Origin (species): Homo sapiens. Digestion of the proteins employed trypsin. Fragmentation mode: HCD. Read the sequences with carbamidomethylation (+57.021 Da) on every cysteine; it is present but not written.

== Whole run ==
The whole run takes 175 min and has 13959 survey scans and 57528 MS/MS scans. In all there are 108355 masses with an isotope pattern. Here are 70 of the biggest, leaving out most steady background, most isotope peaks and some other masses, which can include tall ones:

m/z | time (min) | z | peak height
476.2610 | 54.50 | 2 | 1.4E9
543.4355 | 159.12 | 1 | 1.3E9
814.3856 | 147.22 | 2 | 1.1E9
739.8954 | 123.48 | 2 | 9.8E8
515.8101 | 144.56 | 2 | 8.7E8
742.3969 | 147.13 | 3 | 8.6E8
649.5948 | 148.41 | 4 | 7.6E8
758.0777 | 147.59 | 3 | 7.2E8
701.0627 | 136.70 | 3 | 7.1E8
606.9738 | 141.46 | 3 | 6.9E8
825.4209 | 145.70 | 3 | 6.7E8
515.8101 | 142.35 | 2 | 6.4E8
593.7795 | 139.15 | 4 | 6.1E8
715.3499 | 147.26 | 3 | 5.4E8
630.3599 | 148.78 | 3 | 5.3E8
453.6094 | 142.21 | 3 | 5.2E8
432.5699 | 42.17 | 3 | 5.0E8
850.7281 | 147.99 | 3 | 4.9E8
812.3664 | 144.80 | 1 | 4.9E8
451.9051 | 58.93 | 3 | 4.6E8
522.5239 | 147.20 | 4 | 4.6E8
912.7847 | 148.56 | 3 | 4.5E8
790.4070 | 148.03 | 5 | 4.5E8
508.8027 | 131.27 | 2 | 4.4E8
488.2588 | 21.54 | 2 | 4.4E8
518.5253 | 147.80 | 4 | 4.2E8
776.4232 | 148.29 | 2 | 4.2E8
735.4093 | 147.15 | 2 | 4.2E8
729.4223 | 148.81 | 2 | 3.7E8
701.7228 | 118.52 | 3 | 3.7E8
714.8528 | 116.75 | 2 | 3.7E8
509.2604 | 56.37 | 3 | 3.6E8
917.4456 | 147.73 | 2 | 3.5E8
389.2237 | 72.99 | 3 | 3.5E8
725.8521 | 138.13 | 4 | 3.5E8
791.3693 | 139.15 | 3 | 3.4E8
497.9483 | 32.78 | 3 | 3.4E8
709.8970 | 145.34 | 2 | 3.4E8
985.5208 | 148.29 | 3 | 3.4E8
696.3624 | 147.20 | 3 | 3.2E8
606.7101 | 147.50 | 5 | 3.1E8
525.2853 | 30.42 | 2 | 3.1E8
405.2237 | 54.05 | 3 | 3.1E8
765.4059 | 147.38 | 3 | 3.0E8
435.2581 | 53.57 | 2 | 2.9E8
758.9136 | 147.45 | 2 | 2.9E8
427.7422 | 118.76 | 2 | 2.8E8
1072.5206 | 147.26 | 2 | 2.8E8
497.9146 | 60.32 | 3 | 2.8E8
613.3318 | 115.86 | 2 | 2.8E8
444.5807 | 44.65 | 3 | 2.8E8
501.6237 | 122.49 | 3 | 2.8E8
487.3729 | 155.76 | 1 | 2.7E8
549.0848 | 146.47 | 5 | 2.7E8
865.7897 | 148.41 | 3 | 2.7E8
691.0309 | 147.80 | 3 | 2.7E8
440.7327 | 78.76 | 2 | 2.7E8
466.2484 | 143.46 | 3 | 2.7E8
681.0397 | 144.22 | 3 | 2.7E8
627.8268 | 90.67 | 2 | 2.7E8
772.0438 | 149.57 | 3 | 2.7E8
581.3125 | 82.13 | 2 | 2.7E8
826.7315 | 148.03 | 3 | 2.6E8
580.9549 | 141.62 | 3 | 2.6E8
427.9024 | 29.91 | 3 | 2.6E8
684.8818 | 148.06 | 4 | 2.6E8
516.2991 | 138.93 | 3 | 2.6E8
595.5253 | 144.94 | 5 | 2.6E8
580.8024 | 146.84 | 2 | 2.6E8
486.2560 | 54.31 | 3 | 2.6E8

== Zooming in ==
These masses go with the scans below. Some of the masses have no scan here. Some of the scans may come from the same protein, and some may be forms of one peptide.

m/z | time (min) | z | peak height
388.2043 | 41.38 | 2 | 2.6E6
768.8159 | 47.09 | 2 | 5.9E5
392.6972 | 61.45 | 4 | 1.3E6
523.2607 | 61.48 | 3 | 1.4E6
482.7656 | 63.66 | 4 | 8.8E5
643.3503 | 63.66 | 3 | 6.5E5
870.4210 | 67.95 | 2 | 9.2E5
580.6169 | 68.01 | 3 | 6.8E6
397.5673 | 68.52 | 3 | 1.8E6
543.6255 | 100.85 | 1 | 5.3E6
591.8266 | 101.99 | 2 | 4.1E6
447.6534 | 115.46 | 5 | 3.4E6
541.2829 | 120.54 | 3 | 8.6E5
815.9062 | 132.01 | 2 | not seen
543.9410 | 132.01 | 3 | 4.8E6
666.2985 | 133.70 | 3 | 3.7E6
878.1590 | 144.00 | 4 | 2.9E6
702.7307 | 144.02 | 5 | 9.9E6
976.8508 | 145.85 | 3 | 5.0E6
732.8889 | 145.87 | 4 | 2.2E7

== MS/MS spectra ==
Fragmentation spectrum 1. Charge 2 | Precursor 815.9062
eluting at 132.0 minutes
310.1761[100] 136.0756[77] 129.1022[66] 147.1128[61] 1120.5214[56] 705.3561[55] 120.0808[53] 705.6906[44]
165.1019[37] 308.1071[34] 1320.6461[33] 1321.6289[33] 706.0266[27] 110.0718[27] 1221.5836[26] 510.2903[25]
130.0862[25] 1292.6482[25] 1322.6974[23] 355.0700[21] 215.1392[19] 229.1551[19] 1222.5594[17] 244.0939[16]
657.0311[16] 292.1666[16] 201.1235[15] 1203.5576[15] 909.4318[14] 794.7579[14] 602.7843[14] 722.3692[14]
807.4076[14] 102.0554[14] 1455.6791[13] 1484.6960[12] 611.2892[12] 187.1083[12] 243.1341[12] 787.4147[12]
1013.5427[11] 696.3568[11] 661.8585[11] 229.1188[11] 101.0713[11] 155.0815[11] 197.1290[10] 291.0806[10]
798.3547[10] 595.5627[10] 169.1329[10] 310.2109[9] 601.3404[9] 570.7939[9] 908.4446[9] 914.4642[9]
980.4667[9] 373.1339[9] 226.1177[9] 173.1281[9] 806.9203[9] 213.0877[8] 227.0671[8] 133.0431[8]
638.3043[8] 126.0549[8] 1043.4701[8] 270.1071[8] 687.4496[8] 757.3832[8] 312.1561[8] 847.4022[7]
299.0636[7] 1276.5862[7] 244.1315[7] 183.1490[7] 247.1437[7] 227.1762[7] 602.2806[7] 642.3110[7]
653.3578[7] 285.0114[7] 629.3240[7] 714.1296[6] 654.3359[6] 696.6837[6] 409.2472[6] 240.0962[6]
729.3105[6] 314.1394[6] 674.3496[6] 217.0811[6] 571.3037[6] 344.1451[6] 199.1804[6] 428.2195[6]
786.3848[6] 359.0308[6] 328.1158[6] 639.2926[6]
Call: FCPLRSFPDTVYK at M+1
Conf.: 99%
Lower-ranked matches: -
Source protein: Dihydropyrimidinase-related protein 5 (DPYSL5, Q9BPU6)
Peak assignments:
ion	m/z
F immonium	120.08
y1-H2O	129.10
y1-NH3	130.09
C(cam) immonium	133.04
Y immonium	136.08
y1	147.11
int(TV-CO)	173.13
int(TV)	201.12
int(PD)	213.09
int(DT)	217.08
y2-H2O	292.17
b2	308.11
y2	310.18
y3	409.25
y4	510.29
b10-H2O²⁺	602.28
b10-NH3²⁺	602.78
b10²⁺	611.29
y11-NH3²⁺	653.36
y11²⁺	661.86
b5	674.35
y6-NH3	705.36
y6	722.37
b7	908.44
b9	1120.52
b10-H2O	1203.56
b10	1221.58
a11	1292.65
b11	1320.65
y11	1322.70

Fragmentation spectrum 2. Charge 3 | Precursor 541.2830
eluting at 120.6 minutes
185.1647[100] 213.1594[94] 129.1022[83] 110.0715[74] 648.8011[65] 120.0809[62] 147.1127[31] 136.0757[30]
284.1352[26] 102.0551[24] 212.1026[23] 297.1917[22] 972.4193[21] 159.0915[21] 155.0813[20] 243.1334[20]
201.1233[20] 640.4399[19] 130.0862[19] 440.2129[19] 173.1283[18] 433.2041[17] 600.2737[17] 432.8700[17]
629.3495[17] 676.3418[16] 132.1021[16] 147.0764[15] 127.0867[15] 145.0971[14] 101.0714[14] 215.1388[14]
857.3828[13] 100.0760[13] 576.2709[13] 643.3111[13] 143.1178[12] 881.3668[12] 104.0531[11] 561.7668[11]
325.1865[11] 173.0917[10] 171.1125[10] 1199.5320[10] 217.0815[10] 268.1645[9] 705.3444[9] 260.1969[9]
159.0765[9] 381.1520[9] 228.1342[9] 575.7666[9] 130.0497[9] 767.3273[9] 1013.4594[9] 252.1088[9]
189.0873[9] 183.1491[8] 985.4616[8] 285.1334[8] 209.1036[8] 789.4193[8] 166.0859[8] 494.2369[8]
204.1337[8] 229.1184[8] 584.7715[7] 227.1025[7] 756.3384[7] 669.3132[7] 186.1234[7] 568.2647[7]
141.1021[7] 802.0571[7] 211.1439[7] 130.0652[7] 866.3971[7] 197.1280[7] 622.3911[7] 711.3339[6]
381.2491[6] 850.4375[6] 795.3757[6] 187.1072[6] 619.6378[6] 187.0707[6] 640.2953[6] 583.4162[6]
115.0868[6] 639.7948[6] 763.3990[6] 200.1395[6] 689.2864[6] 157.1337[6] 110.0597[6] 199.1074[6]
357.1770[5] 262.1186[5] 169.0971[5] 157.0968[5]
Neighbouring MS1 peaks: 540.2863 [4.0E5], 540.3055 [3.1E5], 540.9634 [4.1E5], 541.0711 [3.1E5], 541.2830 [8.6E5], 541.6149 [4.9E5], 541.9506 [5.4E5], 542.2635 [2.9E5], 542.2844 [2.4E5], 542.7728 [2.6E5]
Call: LVIPGGIDTSTHFHQ
Conf.: 99%
Lower-ranked matches: -
Source protein: Dihydropyrimidinase-related protein 5 (DPYSL5, Q9BPU6)
Peak assignments:
ion	m/z
Q immonium	101.07
H immonium	110.07
F immonium	120.08
y1-NH3	130.05
y1	147.08
a2	185.16
int(PGG)	212.10
b2	213.16
int(GGI)	228.13
int(IPG)	268.16
y2	284.14
int(IPGG)	325.19
y12³⁺	432.87
y12³⁺+i	433.20
int(PGGID)	440.21
y4	568.26
y11²⁺	600.27
y12-H2O²⁺	639.79
y12-NH3²⁺	640.30
y12²⁺	648.80
y5	669.31
y13²⁺	705.34
y6	756.34
y7	857.38
y8	972.42
y11	1199.53

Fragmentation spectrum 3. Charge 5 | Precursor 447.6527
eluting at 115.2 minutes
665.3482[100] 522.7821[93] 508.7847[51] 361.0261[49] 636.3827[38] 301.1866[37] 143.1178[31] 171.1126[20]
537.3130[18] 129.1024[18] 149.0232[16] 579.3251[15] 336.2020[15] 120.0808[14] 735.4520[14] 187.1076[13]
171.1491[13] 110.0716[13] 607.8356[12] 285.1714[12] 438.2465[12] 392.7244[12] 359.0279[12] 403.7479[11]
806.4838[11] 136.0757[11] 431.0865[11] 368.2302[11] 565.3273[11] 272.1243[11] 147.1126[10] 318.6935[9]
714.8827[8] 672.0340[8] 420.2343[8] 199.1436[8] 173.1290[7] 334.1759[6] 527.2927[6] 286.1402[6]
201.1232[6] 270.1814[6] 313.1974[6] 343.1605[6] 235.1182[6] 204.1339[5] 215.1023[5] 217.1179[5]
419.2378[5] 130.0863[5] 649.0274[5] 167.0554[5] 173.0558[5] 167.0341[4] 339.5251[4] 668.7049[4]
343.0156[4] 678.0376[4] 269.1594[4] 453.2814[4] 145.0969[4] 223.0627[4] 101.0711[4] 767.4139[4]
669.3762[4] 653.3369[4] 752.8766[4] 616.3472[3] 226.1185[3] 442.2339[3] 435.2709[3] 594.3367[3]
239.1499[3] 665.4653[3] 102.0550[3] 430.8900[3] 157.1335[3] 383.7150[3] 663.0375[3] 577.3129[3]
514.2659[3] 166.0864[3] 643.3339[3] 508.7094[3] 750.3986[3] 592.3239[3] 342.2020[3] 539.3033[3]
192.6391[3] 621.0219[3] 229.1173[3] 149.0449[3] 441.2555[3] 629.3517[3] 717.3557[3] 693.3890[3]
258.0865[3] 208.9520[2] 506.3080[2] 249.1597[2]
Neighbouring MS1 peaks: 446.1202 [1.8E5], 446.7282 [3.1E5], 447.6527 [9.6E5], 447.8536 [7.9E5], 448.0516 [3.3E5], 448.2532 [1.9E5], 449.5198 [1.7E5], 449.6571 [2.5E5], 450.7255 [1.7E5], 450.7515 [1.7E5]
Call: VRGVDRTPYLGDVAVVVHPGK
Conf.: 99%
Lower-ranked matches: -
Source protein: Dihydropyrimidinase-related protein 5 (DPYSL5, Q9BPU6)
Peak assignments:
ion	m/z
H immonium	110.07
b2-NH3²⁺	120.08
y1-H2O	129.10
y1-NH3	130.09
Y immonium	136.08
int(LG-CO)	143.12
y1	147.11
int(LG)	171.11
int(VV-CO)	171.15
int(GD)	173.06
y2-NH3	187.11
int(VV)	199.14
y2	204.13
int(VD)	215.10
int(HP)	235.12
b2-NH3	239.15
y5²⁺	269.16
int(VAV)	270.18
int(GVD)	272.12
int(LGD)	286.14
y3	301.19
b3	313.20
y6²⁺	318.69
int(YLG)	334.18
int(VVH)	336.20
b6²⁺	342.20
int(GDVA)	343.16
y7²⁺	368.23
b7-H2O²⁺	383.72
b7²⁺	392.72
y8²⁺	403.75
y4-H2O	420.23
int(VVVH)	435.27
y4	438.25
b8²⁺	441.26
y9²⁺	453.28
b9-NH3²⁺	514.27
b9²⁺	522.78
b5	527.29
y5	537.31
y11²⁺	539.30
b10²⁺	579.33
b11²⁺	607.84
y6	636.38
b12²⁺	665.35
b13²⁺	714.88
y7	735.45
b14²⁺	750.40
b7-NH3	767.41
y8	806.48

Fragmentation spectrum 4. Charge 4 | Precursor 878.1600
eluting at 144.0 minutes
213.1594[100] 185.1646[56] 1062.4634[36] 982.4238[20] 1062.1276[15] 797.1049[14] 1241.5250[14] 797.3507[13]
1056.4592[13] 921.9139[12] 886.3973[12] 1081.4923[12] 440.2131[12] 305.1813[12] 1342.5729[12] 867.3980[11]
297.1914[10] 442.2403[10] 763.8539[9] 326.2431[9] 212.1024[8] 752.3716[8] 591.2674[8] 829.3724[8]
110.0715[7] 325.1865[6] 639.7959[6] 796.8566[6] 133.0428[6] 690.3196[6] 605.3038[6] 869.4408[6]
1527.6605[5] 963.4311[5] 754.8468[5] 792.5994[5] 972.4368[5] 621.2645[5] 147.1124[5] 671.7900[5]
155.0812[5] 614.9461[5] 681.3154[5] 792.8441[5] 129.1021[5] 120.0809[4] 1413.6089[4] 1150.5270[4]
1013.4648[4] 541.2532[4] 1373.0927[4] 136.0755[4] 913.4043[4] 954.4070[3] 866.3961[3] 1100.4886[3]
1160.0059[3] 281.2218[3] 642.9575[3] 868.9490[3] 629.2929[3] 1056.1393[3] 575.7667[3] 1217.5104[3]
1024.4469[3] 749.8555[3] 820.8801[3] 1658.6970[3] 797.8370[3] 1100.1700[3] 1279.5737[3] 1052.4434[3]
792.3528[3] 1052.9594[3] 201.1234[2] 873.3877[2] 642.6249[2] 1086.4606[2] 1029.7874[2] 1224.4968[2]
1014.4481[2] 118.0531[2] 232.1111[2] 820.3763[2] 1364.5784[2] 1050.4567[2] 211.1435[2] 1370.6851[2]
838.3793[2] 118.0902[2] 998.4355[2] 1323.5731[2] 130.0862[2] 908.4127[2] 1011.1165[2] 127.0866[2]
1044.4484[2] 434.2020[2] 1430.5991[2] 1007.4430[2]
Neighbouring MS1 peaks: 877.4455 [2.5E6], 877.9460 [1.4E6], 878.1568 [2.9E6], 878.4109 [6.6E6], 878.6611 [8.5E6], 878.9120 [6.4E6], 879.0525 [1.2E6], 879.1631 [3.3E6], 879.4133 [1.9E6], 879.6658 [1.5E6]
Call: LVIPGGIDTSTHFHQTFMNATCVDDFYHGTK
Conf.: 99%
Lower-ranked matches: -
Source protein: Dihydropyrimidinase-related protein 5 (DPYSL5, Q9BPU6)
Peak assignments:
ion	m/z
H immonium	110.07
F immonium	120.08
int(PG-CO)	127.09
y1-H2O	129.10
y1-NH3	130.09
C(cam) immonium	133.04
Y immonium	136.08
y1	147.11
int(PG)	155.08
a2	185.16
int(IP)	211.14
int(PGG)	212.10
b2	213.16
y3	305.18
int(IPGG)	325.19
b3	326.24
y7²⁺	434.20
int(PGGID)	440.21
y4	442.24
y9²⁺	541.25
y5	605.30
y10²⁺	621.26
y11²⁺	671.79
y6	752.37
y28⁴⁺	796.86
y28⁴⁺+i	797.10
y28⁴⁺+2i	797.35
y7	867.40
y8	982.42
y27³⁺	1029.79
y28³⁺	1062.13
y28³⁺+i	1062.46
y9	1081.49
y18²⁺	1086.46
y19²⁺	1160.01
y10-NH3	1224.50
y10	1241.53
y11	1342.57
y23-NH3²⁺	1364.58
y23²⁺	1373.09
y12	1413.61
y24²⁺	1430.60
y13	1527.66
y14	1658.70

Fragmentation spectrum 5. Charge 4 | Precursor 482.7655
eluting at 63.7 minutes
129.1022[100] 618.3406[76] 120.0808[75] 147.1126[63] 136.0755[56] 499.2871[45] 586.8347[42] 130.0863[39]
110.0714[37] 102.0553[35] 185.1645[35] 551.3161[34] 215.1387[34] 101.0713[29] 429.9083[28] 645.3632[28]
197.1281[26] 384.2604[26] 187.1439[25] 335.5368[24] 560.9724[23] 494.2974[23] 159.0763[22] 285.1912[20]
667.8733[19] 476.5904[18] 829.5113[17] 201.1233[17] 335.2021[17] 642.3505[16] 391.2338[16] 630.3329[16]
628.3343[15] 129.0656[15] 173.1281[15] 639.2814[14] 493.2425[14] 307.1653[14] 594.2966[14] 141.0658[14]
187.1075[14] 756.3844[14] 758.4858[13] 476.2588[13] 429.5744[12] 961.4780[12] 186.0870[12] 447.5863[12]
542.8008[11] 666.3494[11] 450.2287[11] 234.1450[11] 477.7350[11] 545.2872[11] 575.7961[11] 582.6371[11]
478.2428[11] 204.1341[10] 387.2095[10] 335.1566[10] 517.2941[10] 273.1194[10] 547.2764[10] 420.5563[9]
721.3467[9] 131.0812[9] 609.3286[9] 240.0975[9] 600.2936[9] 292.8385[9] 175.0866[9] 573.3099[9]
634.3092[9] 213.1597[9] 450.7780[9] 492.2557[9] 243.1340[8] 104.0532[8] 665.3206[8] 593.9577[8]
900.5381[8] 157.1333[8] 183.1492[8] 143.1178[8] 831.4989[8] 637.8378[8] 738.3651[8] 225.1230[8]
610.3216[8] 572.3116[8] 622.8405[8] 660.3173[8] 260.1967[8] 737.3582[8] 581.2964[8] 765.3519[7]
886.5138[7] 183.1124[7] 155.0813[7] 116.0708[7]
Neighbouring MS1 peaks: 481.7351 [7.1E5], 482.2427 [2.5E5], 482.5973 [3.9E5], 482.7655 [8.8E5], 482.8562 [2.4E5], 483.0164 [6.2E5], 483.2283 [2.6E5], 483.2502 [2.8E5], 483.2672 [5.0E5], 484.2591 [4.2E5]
Call: KGVVDEQANSAALKEQLK
Conf.: 99%
Lower-ranked matches: -
Source protein: Protein phosphatase 1 regulatory subunit 21 (PPP1R21, Q6ZMI0)
Peak assignments:
ion	m/z
Q immonium	101.07
E immonium	102.06
y1-H2O	129.10
y1-NH3	130.09
y1	147.11
y2	260.20
int(ANS)	273.12
b3	285.19
b4	384.26
y8²⁺	450.78
y9²⁺	494.30
b5	499.29
y4	517.29
y10-NH3²⁺	542.80
y10²⁺	551.32
y11²⁺	586.83
b6-H2O	610.32
b6	628.33
y12-NH3²⁺	642.35
b7	756.38
y6	758.49
y7	829.51

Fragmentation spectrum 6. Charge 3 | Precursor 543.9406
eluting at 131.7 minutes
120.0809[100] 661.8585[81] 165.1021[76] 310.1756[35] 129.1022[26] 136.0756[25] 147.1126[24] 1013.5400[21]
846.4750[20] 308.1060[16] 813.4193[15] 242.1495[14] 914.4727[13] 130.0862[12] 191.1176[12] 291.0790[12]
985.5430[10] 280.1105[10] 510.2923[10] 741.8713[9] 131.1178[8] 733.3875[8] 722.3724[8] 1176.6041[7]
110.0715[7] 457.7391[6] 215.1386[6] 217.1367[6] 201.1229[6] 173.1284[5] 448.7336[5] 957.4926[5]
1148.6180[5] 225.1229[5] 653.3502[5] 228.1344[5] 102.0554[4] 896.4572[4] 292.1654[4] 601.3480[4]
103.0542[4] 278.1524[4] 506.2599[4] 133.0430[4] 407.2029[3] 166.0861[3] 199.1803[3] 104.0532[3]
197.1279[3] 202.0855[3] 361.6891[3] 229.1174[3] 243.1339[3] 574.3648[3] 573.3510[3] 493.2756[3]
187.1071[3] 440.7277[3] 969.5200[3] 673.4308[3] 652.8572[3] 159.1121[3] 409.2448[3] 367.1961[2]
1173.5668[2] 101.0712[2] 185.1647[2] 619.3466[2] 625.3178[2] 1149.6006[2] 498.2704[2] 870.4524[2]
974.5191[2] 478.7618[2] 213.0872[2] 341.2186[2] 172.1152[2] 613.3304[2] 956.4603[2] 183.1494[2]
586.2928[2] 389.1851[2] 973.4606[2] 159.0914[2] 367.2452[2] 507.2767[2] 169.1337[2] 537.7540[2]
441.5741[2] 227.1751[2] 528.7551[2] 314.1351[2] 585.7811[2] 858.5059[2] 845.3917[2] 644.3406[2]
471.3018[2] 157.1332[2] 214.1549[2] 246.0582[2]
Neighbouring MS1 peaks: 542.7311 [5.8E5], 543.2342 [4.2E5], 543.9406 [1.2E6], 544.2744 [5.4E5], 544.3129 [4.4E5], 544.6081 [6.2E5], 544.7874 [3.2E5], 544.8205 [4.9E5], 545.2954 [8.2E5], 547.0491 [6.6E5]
Call: FCPLRSFPDTVYK
Conf.: 99%
Lower-ranked matches: -
Source protein: Dihydropyrimidinase-related protein 5 (DPYSL5, Q9BPU6)
Peak assignments:
ion	m/z
F immonium	120.08
y1-H2O	129.10
y1-NH3	130.09
C(cam) immonium	133.04
Y immonium	136.08
y1	147.11
int(TV-CO)	173.13
int(TV)	201.12
int(PD)	213.09
a2	280.11
y2-H2O	292.17
b2	308.11
y2	310.18
int(PDT)	314.14
y6²⁺	361.69
int(PLR)	367.25
y3	409.24
y11³⁺	441.57
y4	510.29
int(PLRSF)	601.35
y10²⁺	613.33
y5	625.32
y11-H2O²⁺	652.86
y11-NH3²⁺	653.35
y11²⁺	661.86
y6	722.37
y12²⁺	741.87
Looks chimeric with: LQLNIVEMK, 2+, precursor 544.31. Ions: b2 242.15, y2 278.15, y4 506.26, y5 619.35, y6 733.39, y7 846.48

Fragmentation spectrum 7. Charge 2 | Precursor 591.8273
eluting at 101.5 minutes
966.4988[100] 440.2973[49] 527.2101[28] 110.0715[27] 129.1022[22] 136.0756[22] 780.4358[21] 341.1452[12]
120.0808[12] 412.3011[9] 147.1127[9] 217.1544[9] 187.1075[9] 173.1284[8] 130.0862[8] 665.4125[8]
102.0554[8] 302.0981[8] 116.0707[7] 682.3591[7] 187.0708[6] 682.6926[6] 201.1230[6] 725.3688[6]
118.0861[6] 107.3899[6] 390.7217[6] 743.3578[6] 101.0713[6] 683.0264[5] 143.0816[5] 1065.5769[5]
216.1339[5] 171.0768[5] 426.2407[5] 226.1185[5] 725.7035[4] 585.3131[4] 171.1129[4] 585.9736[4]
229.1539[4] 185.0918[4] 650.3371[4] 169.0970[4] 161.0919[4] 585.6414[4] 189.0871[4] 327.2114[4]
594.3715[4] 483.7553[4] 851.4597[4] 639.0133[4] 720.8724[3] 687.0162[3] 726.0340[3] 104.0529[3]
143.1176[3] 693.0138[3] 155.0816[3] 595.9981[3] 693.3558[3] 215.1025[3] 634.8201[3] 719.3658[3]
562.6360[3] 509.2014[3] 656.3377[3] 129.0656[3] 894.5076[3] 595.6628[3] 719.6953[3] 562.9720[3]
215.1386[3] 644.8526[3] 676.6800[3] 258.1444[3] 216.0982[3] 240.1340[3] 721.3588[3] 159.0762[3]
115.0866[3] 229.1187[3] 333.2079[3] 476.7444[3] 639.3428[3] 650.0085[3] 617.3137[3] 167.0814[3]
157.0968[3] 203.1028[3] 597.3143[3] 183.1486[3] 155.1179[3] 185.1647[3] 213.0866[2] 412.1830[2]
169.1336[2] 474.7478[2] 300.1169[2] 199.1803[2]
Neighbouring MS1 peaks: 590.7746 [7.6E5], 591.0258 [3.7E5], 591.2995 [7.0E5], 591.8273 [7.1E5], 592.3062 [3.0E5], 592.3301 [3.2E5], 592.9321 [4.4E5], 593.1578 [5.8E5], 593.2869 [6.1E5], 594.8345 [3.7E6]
Call: GRIIPGADADVV
Conf.: 99%
Lower-ranked matches: -
Source protein: Dihydropyrimidinase-related protein 5 (DPYSL5, Q9BPU6)
Peak assignments:
ion	m/z
y1	118.09
y2	217.15
int(PGA)	226.12
int(DAD)	302.10
b3	327.21
b7²⁺	333.21
int(PGAD)	341.15
b8²⁺	390.72
int(PGADA)	412.18
a4	412.30
b9²⁺	426.24
b4	440.30
b10-H2O²⁺	474.75
b10²⁺	483.76
int(PGADAD)	527.21
b6	594.37
b7	665.41
y8	743.36
b8	780.44
b10	966.50
b11	1065.58

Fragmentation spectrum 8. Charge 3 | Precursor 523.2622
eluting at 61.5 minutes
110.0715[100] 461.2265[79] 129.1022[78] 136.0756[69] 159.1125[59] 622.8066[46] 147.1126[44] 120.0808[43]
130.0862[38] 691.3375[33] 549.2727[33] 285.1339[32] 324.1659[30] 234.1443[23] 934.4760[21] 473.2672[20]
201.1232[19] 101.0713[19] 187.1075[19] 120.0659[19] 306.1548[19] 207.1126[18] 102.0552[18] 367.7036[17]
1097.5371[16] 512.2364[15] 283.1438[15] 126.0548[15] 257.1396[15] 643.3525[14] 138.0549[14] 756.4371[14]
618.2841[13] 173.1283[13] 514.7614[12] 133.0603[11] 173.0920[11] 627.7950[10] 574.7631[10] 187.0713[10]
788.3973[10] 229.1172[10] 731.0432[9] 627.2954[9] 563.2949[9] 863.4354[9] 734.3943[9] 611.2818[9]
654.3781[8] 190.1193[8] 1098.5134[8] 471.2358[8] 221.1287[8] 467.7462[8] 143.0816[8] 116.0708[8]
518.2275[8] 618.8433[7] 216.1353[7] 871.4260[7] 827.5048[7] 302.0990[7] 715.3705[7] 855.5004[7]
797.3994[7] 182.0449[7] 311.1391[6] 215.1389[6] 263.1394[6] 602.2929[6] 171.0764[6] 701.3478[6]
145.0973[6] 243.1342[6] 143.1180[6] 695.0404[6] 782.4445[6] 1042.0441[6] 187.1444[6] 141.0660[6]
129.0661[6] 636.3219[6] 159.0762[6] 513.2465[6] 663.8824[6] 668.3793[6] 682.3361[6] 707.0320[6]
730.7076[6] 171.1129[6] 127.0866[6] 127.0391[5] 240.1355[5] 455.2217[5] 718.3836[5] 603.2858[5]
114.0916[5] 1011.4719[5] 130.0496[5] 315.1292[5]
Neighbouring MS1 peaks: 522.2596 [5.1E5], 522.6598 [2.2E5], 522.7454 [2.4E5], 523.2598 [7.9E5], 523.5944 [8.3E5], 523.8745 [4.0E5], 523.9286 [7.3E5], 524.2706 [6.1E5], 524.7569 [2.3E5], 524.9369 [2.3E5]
Call: SVHFYAECRALSK
Conf.: 99%
Lower-ranked matches: -
Source protein: Protein phosphatase 1 regulatory subunit 21 (PPP1R21, Q6ZMI0)
Peak assignments:
ion	m/z
E immonium	102.06
H immonium	110.07
F immonium	120.08
y1-H2O	129.10
y1-NH3	130.09
Y immonium	136.08
y1	147.11
a2	159.11
b2	187.11
y4-NH3²⁺	201.12
y2-H2O	216.14
y2	234.14
int(HF-CO)	257.14
int(FY-CO)	283.14
int(HF)	285.13
b3-H2O	306.15
int(FY)	311.14
b3	324.17
y6²⁺	367.70
y11³⁺	461.23
y8²⁺	467.75
b4	471.24
y9²⁺	549.27
b10²⁺	611.28
y10²⁺	622.81
y11-H2O²⁺	682.34
y11²⁺	691.34
y6	734.39
y7	863.44
y8	934.48
y9	1097.54

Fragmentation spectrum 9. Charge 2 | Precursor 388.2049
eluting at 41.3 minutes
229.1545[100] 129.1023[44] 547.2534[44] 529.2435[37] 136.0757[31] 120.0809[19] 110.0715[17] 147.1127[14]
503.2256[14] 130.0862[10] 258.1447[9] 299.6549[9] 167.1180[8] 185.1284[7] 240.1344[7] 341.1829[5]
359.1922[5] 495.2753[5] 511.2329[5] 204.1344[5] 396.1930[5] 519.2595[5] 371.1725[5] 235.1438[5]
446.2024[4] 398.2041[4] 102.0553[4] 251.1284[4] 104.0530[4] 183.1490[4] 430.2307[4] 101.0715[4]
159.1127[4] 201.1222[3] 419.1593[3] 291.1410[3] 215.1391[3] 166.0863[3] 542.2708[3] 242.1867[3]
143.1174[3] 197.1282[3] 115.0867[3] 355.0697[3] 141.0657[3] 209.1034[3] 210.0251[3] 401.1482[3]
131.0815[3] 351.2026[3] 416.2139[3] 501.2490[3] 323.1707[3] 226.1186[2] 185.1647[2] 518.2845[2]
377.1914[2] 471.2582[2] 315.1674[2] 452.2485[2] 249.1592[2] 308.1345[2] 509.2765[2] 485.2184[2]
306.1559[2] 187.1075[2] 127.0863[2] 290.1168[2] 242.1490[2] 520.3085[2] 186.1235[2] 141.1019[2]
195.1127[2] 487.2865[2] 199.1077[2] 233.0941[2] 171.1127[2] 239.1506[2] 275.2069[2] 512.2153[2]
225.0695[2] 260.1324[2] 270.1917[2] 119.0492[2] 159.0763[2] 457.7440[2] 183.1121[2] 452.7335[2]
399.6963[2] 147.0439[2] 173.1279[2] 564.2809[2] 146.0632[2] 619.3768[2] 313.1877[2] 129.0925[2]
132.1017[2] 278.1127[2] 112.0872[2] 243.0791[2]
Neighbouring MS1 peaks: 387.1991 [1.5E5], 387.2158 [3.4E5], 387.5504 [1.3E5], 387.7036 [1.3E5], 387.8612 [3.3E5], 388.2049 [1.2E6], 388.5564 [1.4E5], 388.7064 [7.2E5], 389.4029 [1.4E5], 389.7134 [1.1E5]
Call: KEMGTPL
Conf.: 90%
Lower-ranked matches: -
Source protein: Dihydropyrimidinase-related protein 5 (DPYSL5, Q9BPU6)
Peak assignments:
ion	m/z
E immonium	102.06
M immonium	104.05
y1	132.10
y2	229.15
b2-H2O	240.13
b2	258.14
int(MGT)	290.12
b3-H2O	371.17
int(EMGT)	419.16
b4	446.20
a5	519.26
b5-H2O	529.24
b5	547.25

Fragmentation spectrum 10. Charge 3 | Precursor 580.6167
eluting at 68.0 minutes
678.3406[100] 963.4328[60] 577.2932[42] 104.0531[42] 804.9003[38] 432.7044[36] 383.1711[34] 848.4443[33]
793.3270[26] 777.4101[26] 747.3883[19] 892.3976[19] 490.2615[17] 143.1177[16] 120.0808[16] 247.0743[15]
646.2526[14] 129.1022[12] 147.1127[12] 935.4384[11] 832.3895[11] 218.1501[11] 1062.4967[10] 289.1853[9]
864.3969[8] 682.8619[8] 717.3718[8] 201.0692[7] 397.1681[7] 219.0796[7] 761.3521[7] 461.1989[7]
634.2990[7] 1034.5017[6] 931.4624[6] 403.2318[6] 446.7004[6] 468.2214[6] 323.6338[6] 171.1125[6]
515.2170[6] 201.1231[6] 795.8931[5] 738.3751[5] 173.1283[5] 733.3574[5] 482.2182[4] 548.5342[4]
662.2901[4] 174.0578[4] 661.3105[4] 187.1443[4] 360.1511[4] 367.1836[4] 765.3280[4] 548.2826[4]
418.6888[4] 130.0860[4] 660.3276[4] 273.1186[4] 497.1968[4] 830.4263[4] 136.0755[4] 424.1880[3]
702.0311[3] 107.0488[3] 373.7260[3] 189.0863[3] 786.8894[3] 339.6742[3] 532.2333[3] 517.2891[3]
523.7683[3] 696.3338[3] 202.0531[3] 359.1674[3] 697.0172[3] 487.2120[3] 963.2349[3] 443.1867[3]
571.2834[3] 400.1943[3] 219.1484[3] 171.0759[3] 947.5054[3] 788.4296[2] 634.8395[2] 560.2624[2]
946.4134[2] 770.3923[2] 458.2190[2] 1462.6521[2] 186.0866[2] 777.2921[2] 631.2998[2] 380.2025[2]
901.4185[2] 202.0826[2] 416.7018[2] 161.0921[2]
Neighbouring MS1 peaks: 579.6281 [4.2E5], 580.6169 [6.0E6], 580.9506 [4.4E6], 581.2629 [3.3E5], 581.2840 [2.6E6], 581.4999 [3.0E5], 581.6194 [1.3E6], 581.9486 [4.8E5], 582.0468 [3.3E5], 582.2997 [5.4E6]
Call: MDENRFVAVTSSNAAK
Conf.: 99%
Lower-ranked matches: -
Source protein: Dihydropyrimidinase-related protein 5 (DPYSL5, Q9BPU6)
Peak assignments:
ion	m/z
M immonium	104.05
F immonium	120.08
y1-H2O	129.10
y1-NH3	130.09
int(VA-CO)	143.12
y1	147.11
int(TS-CO)	161.09
int(TS-H2O)	171.08
int(VA)	171.11
int(NA)	186.09
int(TS)	189.09
y2-NH3	201.12
int(SN)	202.08
y2	218.15
a2	219.08
b2	247.07
int(SNA)	273.12
y3	289.19
b5²⁺	323.63
y7²⁺	339.67
int(SSNA)	360.15
y8-H2O²⁺	380.20
b6²⁺	397.17
int(ENR)	400.19
y4	403.23
b7²⁺	446.70
b8²⁺	482.22
y5	490.26
int(DENR)	515.22
int(NRFV)	517.29
y6-NH3	560.26
y6	577.29
y7-H2O	660.33
y7-NH3	661.31
y7	678.34
y13²⁺	682.86
y14-H2O²⁺	738.38
y14²⁺	747.39
a6	765.33
y8	777.41
b6	793.33
y15-H2O²⁺	795.89
y15²⁺	804.90
y9	848.44
a7	864.40
b7	892.40
a8	935.44
b8-NH3	946.41
y10	947.51
b8	963.43
a9	1034.50
b9	1062.50

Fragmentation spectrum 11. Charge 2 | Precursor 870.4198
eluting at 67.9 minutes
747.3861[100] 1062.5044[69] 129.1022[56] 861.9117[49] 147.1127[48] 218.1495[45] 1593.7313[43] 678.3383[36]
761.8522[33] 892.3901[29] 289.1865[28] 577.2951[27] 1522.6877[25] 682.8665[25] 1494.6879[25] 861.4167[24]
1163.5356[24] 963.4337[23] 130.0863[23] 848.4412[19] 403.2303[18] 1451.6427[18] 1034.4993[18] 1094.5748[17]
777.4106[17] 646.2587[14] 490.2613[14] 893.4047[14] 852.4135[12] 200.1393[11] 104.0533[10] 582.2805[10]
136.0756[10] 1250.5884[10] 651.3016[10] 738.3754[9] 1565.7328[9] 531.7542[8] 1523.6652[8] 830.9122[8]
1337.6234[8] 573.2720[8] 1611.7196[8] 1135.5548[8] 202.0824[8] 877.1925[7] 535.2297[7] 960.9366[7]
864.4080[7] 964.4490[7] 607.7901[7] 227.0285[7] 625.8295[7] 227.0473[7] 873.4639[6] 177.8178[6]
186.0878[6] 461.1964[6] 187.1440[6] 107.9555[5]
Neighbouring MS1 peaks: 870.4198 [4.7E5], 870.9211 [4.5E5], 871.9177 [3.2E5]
The same neutral mass as scan 10, at another charge and at about the same time. The peaks in common include that scan's y4, y5, y6, y7, y8, y9, y13²⁺ and y14²⁺.
Call: MDENRFVAVTSSNAAK
Conf.: 99%
Lower-ranked matches: -
Source protein: Dihydropyrimidinase-related protein 5 (DPYSL5, Q9BPU6)
Peak assignments:
ion	m/z
M immonium	104.05
y1-H2O	129.10
y1-NH3	130.09
y1	147.11
int(NA)	186.09
y2-H2O	200.14
int(SN)	202.08
y2	218.15
y3	289.19
y4	403.23
y5	490.26
b9²⁺	531.75
b10-H2O²⁺	573.27
y6	577.30
b10²⁺	582.28
b5	646.26
y7	678.34
y13²⁺	682.87
y14-H2O²⁺	738.38
y14²⁺	747.39
b14²⁺	761.85
y8	777.41
y9	848.44
precursor-H2O²⁺	861.42
precursor-NH3²⁺	861.91
b7	892.39
b8	963.43
b9	1062.50
y11	1094.57
a10	1135.55
b10	1163.54
b11	1250.59
b12	1337.62
b13	1451.64
b14	1522.69
a15	1565.73
b15	1593.73

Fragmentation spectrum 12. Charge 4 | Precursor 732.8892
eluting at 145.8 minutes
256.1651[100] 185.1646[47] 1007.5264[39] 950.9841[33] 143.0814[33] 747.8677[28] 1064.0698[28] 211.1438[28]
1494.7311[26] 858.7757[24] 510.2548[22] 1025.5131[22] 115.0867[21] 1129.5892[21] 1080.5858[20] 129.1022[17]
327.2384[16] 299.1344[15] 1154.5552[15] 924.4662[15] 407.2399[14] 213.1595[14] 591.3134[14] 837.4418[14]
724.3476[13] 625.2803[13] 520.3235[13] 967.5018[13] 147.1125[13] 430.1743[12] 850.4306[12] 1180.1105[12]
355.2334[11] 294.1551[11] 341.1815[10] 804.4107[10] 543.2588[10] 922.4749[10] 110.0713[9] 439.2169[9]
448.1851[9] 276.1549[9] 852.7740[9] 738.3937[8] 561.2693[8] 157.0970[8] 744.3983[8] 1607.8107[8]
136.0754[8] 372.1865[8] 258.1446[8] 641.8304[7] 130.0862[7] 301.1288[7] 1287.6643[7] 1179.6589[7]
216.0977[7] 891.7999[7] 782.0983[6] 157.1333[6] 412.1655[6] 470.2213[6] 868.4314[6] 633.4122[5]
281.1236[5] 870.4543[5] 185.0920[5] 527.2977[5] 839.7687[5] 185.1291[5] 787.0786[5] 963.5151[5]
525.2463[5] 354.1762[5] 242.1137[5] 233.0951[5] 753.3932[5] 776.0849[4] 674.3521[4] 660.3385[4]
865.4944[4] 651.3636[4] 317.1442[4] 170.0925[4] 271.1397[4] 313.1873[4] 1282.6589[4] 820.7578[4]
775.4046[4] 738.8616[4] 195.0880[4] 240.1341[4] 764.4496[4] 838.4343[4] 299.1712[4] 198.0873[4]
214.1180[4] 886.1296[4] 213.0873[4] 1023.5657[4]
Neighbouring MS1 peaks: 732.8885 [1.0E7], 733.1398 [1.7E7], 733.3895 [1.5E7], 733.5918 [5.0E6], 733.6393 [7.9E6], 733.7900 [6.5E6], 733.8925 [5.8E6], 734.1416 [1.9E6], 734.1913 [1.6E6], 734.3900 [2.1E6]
Call: AALVGGTTMIIGHVLPDKETSLVDAYEK
Conf.: 99%
Lower-ranked matches: -
Source protein: Dihydropyrimidinase-related protein 5 (DPYSL5, Q9BPU6)
Peak assignments:
ion	m/z
H immonium	110.07
a2	115.09
y1-H2O	129.10
y1-NH3	130.09
Y immonium	136.08
b2	143.08
y1	147.11
int(VG)	157.10
int(AL-CO)	157.13
int(PD-CO)	185.09
int(AL)	185.13
int(LV-CO)	185.16
int(GH)	195.09
int(GGT-H2O)	198.09
int(LP)	211.14
int(PD)	213.09
int(LV)	213.16
int(VGG)	214.12
int(GGT)	216.10
int(TM)	233.10
b3	256.17
y2-H2O	258.14
y2	276.15
int(GHV)	294.16
int(GGTT)	317.14
a4	327.24
int(PDK)	341.18
b4	355.23
int(IGHV)	407.24
y3	439.22
int(PDKE)	470.22
y4	510.25
y5	625.28
y11²⁺	641.83
y6	724.35
y13-H2O²⁺	738.86
y13²⁺	747.87
y20³⁺	753.39
y21³⁺	787.08
y14²⁺	804.41
y22³⁺	820.76
y7	837.44
y23³⁺	839.77
y24³⁺	858.78
y25³⁺	891.80
y16²⁺	922.47
y8	924.47
y17²⁺	950.98
y18²⁺	1007.53
y9	1025.51
y19²⁺	1064.07
y20²⁺	1129.59
y10	1154.56
y21²⁺	1180.11
y11	1282.66
y24²⁺	1287.66
y13	1494.73
y14	1607.81

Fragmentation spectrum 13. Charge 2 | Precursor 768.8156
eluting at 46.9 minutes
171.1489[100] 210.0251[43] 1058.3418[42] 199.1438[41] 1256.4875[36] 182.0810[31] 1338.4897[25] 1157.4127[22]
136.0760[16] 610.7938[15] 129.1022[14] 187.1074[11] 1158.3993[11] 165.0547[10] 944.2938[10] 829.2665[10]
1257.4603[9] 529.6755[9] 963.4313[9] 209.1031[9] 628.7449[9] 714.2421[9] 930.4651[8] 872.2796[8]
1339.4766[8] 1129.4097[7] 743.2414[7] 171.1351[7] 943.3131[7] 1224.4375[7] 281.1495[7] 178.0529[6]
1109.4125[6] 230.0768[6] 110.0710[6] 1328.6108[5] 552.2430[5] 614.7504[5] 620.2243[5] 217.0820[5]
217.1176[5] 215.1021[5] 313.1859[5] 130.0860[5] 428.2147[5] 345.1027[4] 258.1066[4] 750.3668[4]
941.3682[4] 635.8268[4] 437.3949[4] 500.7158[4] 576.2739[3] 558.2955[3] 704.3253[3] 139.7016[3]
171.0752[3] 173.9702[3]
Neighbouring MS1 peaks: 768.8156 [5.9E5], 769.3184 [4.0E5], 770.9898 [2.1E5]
Call: VVNDDCTHEADVY
Conf.: 99%
Lower-ranked matches: -
Source protein: Dihydropyrimidinase-related protein 5 (DPYSL5, Q9BPU6)
Peak assignments:
ion	m/z
H immonium	110.07
Y immonium	136.08
a2	171.15
y1	182.08
int(DV-CO)	187.11
b2	199.14
int(DV)	215.10
int(ND)	230.08
y2	281.15
b3	313.19
int(NDD)	345.10
b4	428.21
b11-NH3²⁺	620.22
b11²⁺	628.74
b8	941.37
y9	1109.41
y10	1224.44
b11	1256.49
y11	1338.49

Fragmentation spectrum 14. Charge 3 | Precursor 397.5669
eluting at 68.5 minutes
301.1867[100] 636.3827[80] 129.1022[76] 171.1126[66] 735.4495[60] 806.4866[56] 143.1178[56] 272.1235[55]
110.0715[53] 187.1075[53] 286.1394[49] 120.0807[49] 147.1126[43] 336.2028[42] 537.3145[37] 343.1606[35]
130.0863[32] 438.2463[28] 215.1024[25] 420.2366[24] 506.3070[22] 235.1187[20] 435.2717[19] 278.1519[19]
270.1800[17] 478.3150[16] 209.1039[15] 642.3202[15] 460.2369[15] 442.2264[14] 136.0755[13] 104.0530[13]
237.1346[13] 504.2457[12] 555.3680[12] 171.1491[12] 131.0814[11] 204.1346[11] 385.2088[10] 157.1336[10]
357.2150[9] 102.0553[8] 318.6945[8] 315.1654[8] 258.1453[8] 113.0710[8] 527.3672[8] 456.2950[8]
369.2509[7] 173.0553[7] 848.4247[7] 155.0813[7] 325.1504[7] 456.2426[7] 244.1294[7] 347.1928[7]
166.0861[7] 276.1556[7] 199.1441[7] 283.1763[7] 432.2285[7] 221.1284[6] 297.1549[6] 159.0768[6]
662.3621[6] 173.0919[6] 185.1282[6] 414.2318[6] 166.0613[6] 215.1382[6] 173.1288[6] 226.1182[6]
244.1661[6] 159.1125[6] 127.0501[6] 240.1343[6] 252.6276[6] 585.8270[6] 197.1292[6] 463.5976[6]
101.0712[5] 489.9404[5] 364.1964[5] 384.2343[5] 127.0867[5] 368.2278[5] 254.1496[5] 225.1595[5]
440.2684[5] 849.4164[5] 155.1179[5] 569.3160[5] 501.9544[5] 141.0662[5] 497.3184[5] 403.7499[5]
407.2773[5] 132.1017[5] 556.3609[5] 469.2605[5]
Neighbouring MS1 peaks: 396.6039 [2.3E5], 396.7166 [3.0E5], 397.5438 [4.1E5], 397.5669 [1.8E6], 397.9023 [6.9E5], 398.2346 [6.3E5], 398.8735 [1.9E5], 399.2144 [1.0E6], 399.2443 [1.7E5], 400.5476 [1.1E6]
Compared with scan 3, the neutral mass is about 1043.55 Da lighter. Recurring here: scan 3's y4, y5, y6, y6²⁺, y7, y7²⁺, y8 and y8²⁺.
Call: LGDVAVVVHPGK
Conf.: 99%
Lower-ranked matches: -
Source protein: Dihydropyrimidinase-related protein 5 (DPYSL5, Q9BPU6)
Peak assignments:
ion	m/z
H immonium	110.07
int(PG-CO)	127.09
y1-H2O	129.10
y1-NH3	130.09
a2	143.12
y1	147.11
int(PG)	155.08
b2	171.11
int(VV-CO)	171.15
int(GD)	173.06
y2-NH3	187.11
int(VV)	199.14
y2	204.13
int(DV)	215.10
int(HP)	235.12
int(VH)	237.13
a3	258.15
int(VAV)	270.18
int(GDV)	272.12
y3-H2O	283.18
b3	286.14
y3	301.19
y6²⁺	318.69
int(VVH)	336.20
int(GDVA)	343.16
a4	357.22
y7²⁺	368.23
int(VAVV)	369.25
b4	385.21
y8²⁺	403.75
y4-H2O	420.24
int(VVVH)	435.27
y4	438.25
b5	456.24
y5	537.31
y6	636.38
y7	735.45
y8	806.49

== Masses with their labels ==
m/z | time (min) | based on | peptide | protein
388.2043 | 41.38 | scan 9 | KEMGTPL | DPYSL5
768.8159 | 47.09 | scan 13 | VVNDDCTHEADVY | DPYSL5
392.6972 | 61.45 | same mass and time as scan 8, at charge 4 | SVHFYAECRALSK | PPP1R21
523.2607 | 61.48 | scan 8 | SVHFYAECRALSK | PPP1R21
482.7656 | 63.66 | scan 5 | KGVVDEQANSAALKEQLK | PPP1R21
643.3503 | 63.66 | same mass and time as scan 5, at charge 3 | KGVVDEQANSAALKEQLK | PPP1R21
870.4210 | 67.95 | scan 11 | MDENRFVAVTSSNAAK | DPYSL5
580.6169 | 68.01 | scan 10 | MDENRFVAVTSSNAAK | DPYSL5
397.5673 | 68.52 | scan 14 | LGDVAVVVHPGK | DPYSL5
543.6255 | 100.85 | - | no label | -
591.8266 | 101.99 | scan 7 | GRIIPGADADVV | DPYSL5
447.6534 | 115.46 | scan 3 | VRGVDRTPYLGDVAVVVHPGK | DPYSL5
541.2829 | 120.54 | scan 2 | LVIPGGIDTSTHFHQ | DPYSL5
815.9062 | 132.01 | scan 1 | FCPLRSFPDTVYK at M+1 | DPYSL5
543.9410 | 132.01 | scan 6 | FCPLRSFPDTVYK | DPYSL5
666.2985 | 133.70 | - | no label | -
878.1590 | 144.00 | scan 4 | LVIPGGIDTSTHFHQTFMNATCVDDFYHGTK | DPYSL5
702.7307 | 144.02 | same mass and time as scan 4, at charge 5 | LVIPGGIDTSTHFHQTFMNATCVDDFYHGTK | DPYSL5
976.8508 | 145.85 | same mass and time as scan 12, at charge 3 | AALVGGTTMIIGHVLPDKETSLVDAYEK | DPYSL5
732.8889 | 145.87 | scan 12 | AALVGGTTMIIGHVLPDKETSLVDAYEK | DPYSL5

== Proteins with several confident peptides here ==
- Scans 1, 2, 3, 4, 6, 7, 9, 10, 11, 12, 13 and 14: 10 peptides of Dihydropyrimidinase-related protein 5 (DPYSL5, Q9BPU6). These scans cover residues 17-29, 57-115, 368-383, 392-403, 461-473 and 484-511 of its 564 residues.
- Scans 5 and 8: 2 peptides of Protein phosphatase 1 regulatory subunit 21 (PPP1R21, Q6ZMI0). These scans cover residues 29-46 and 689-701 of its 780 residues.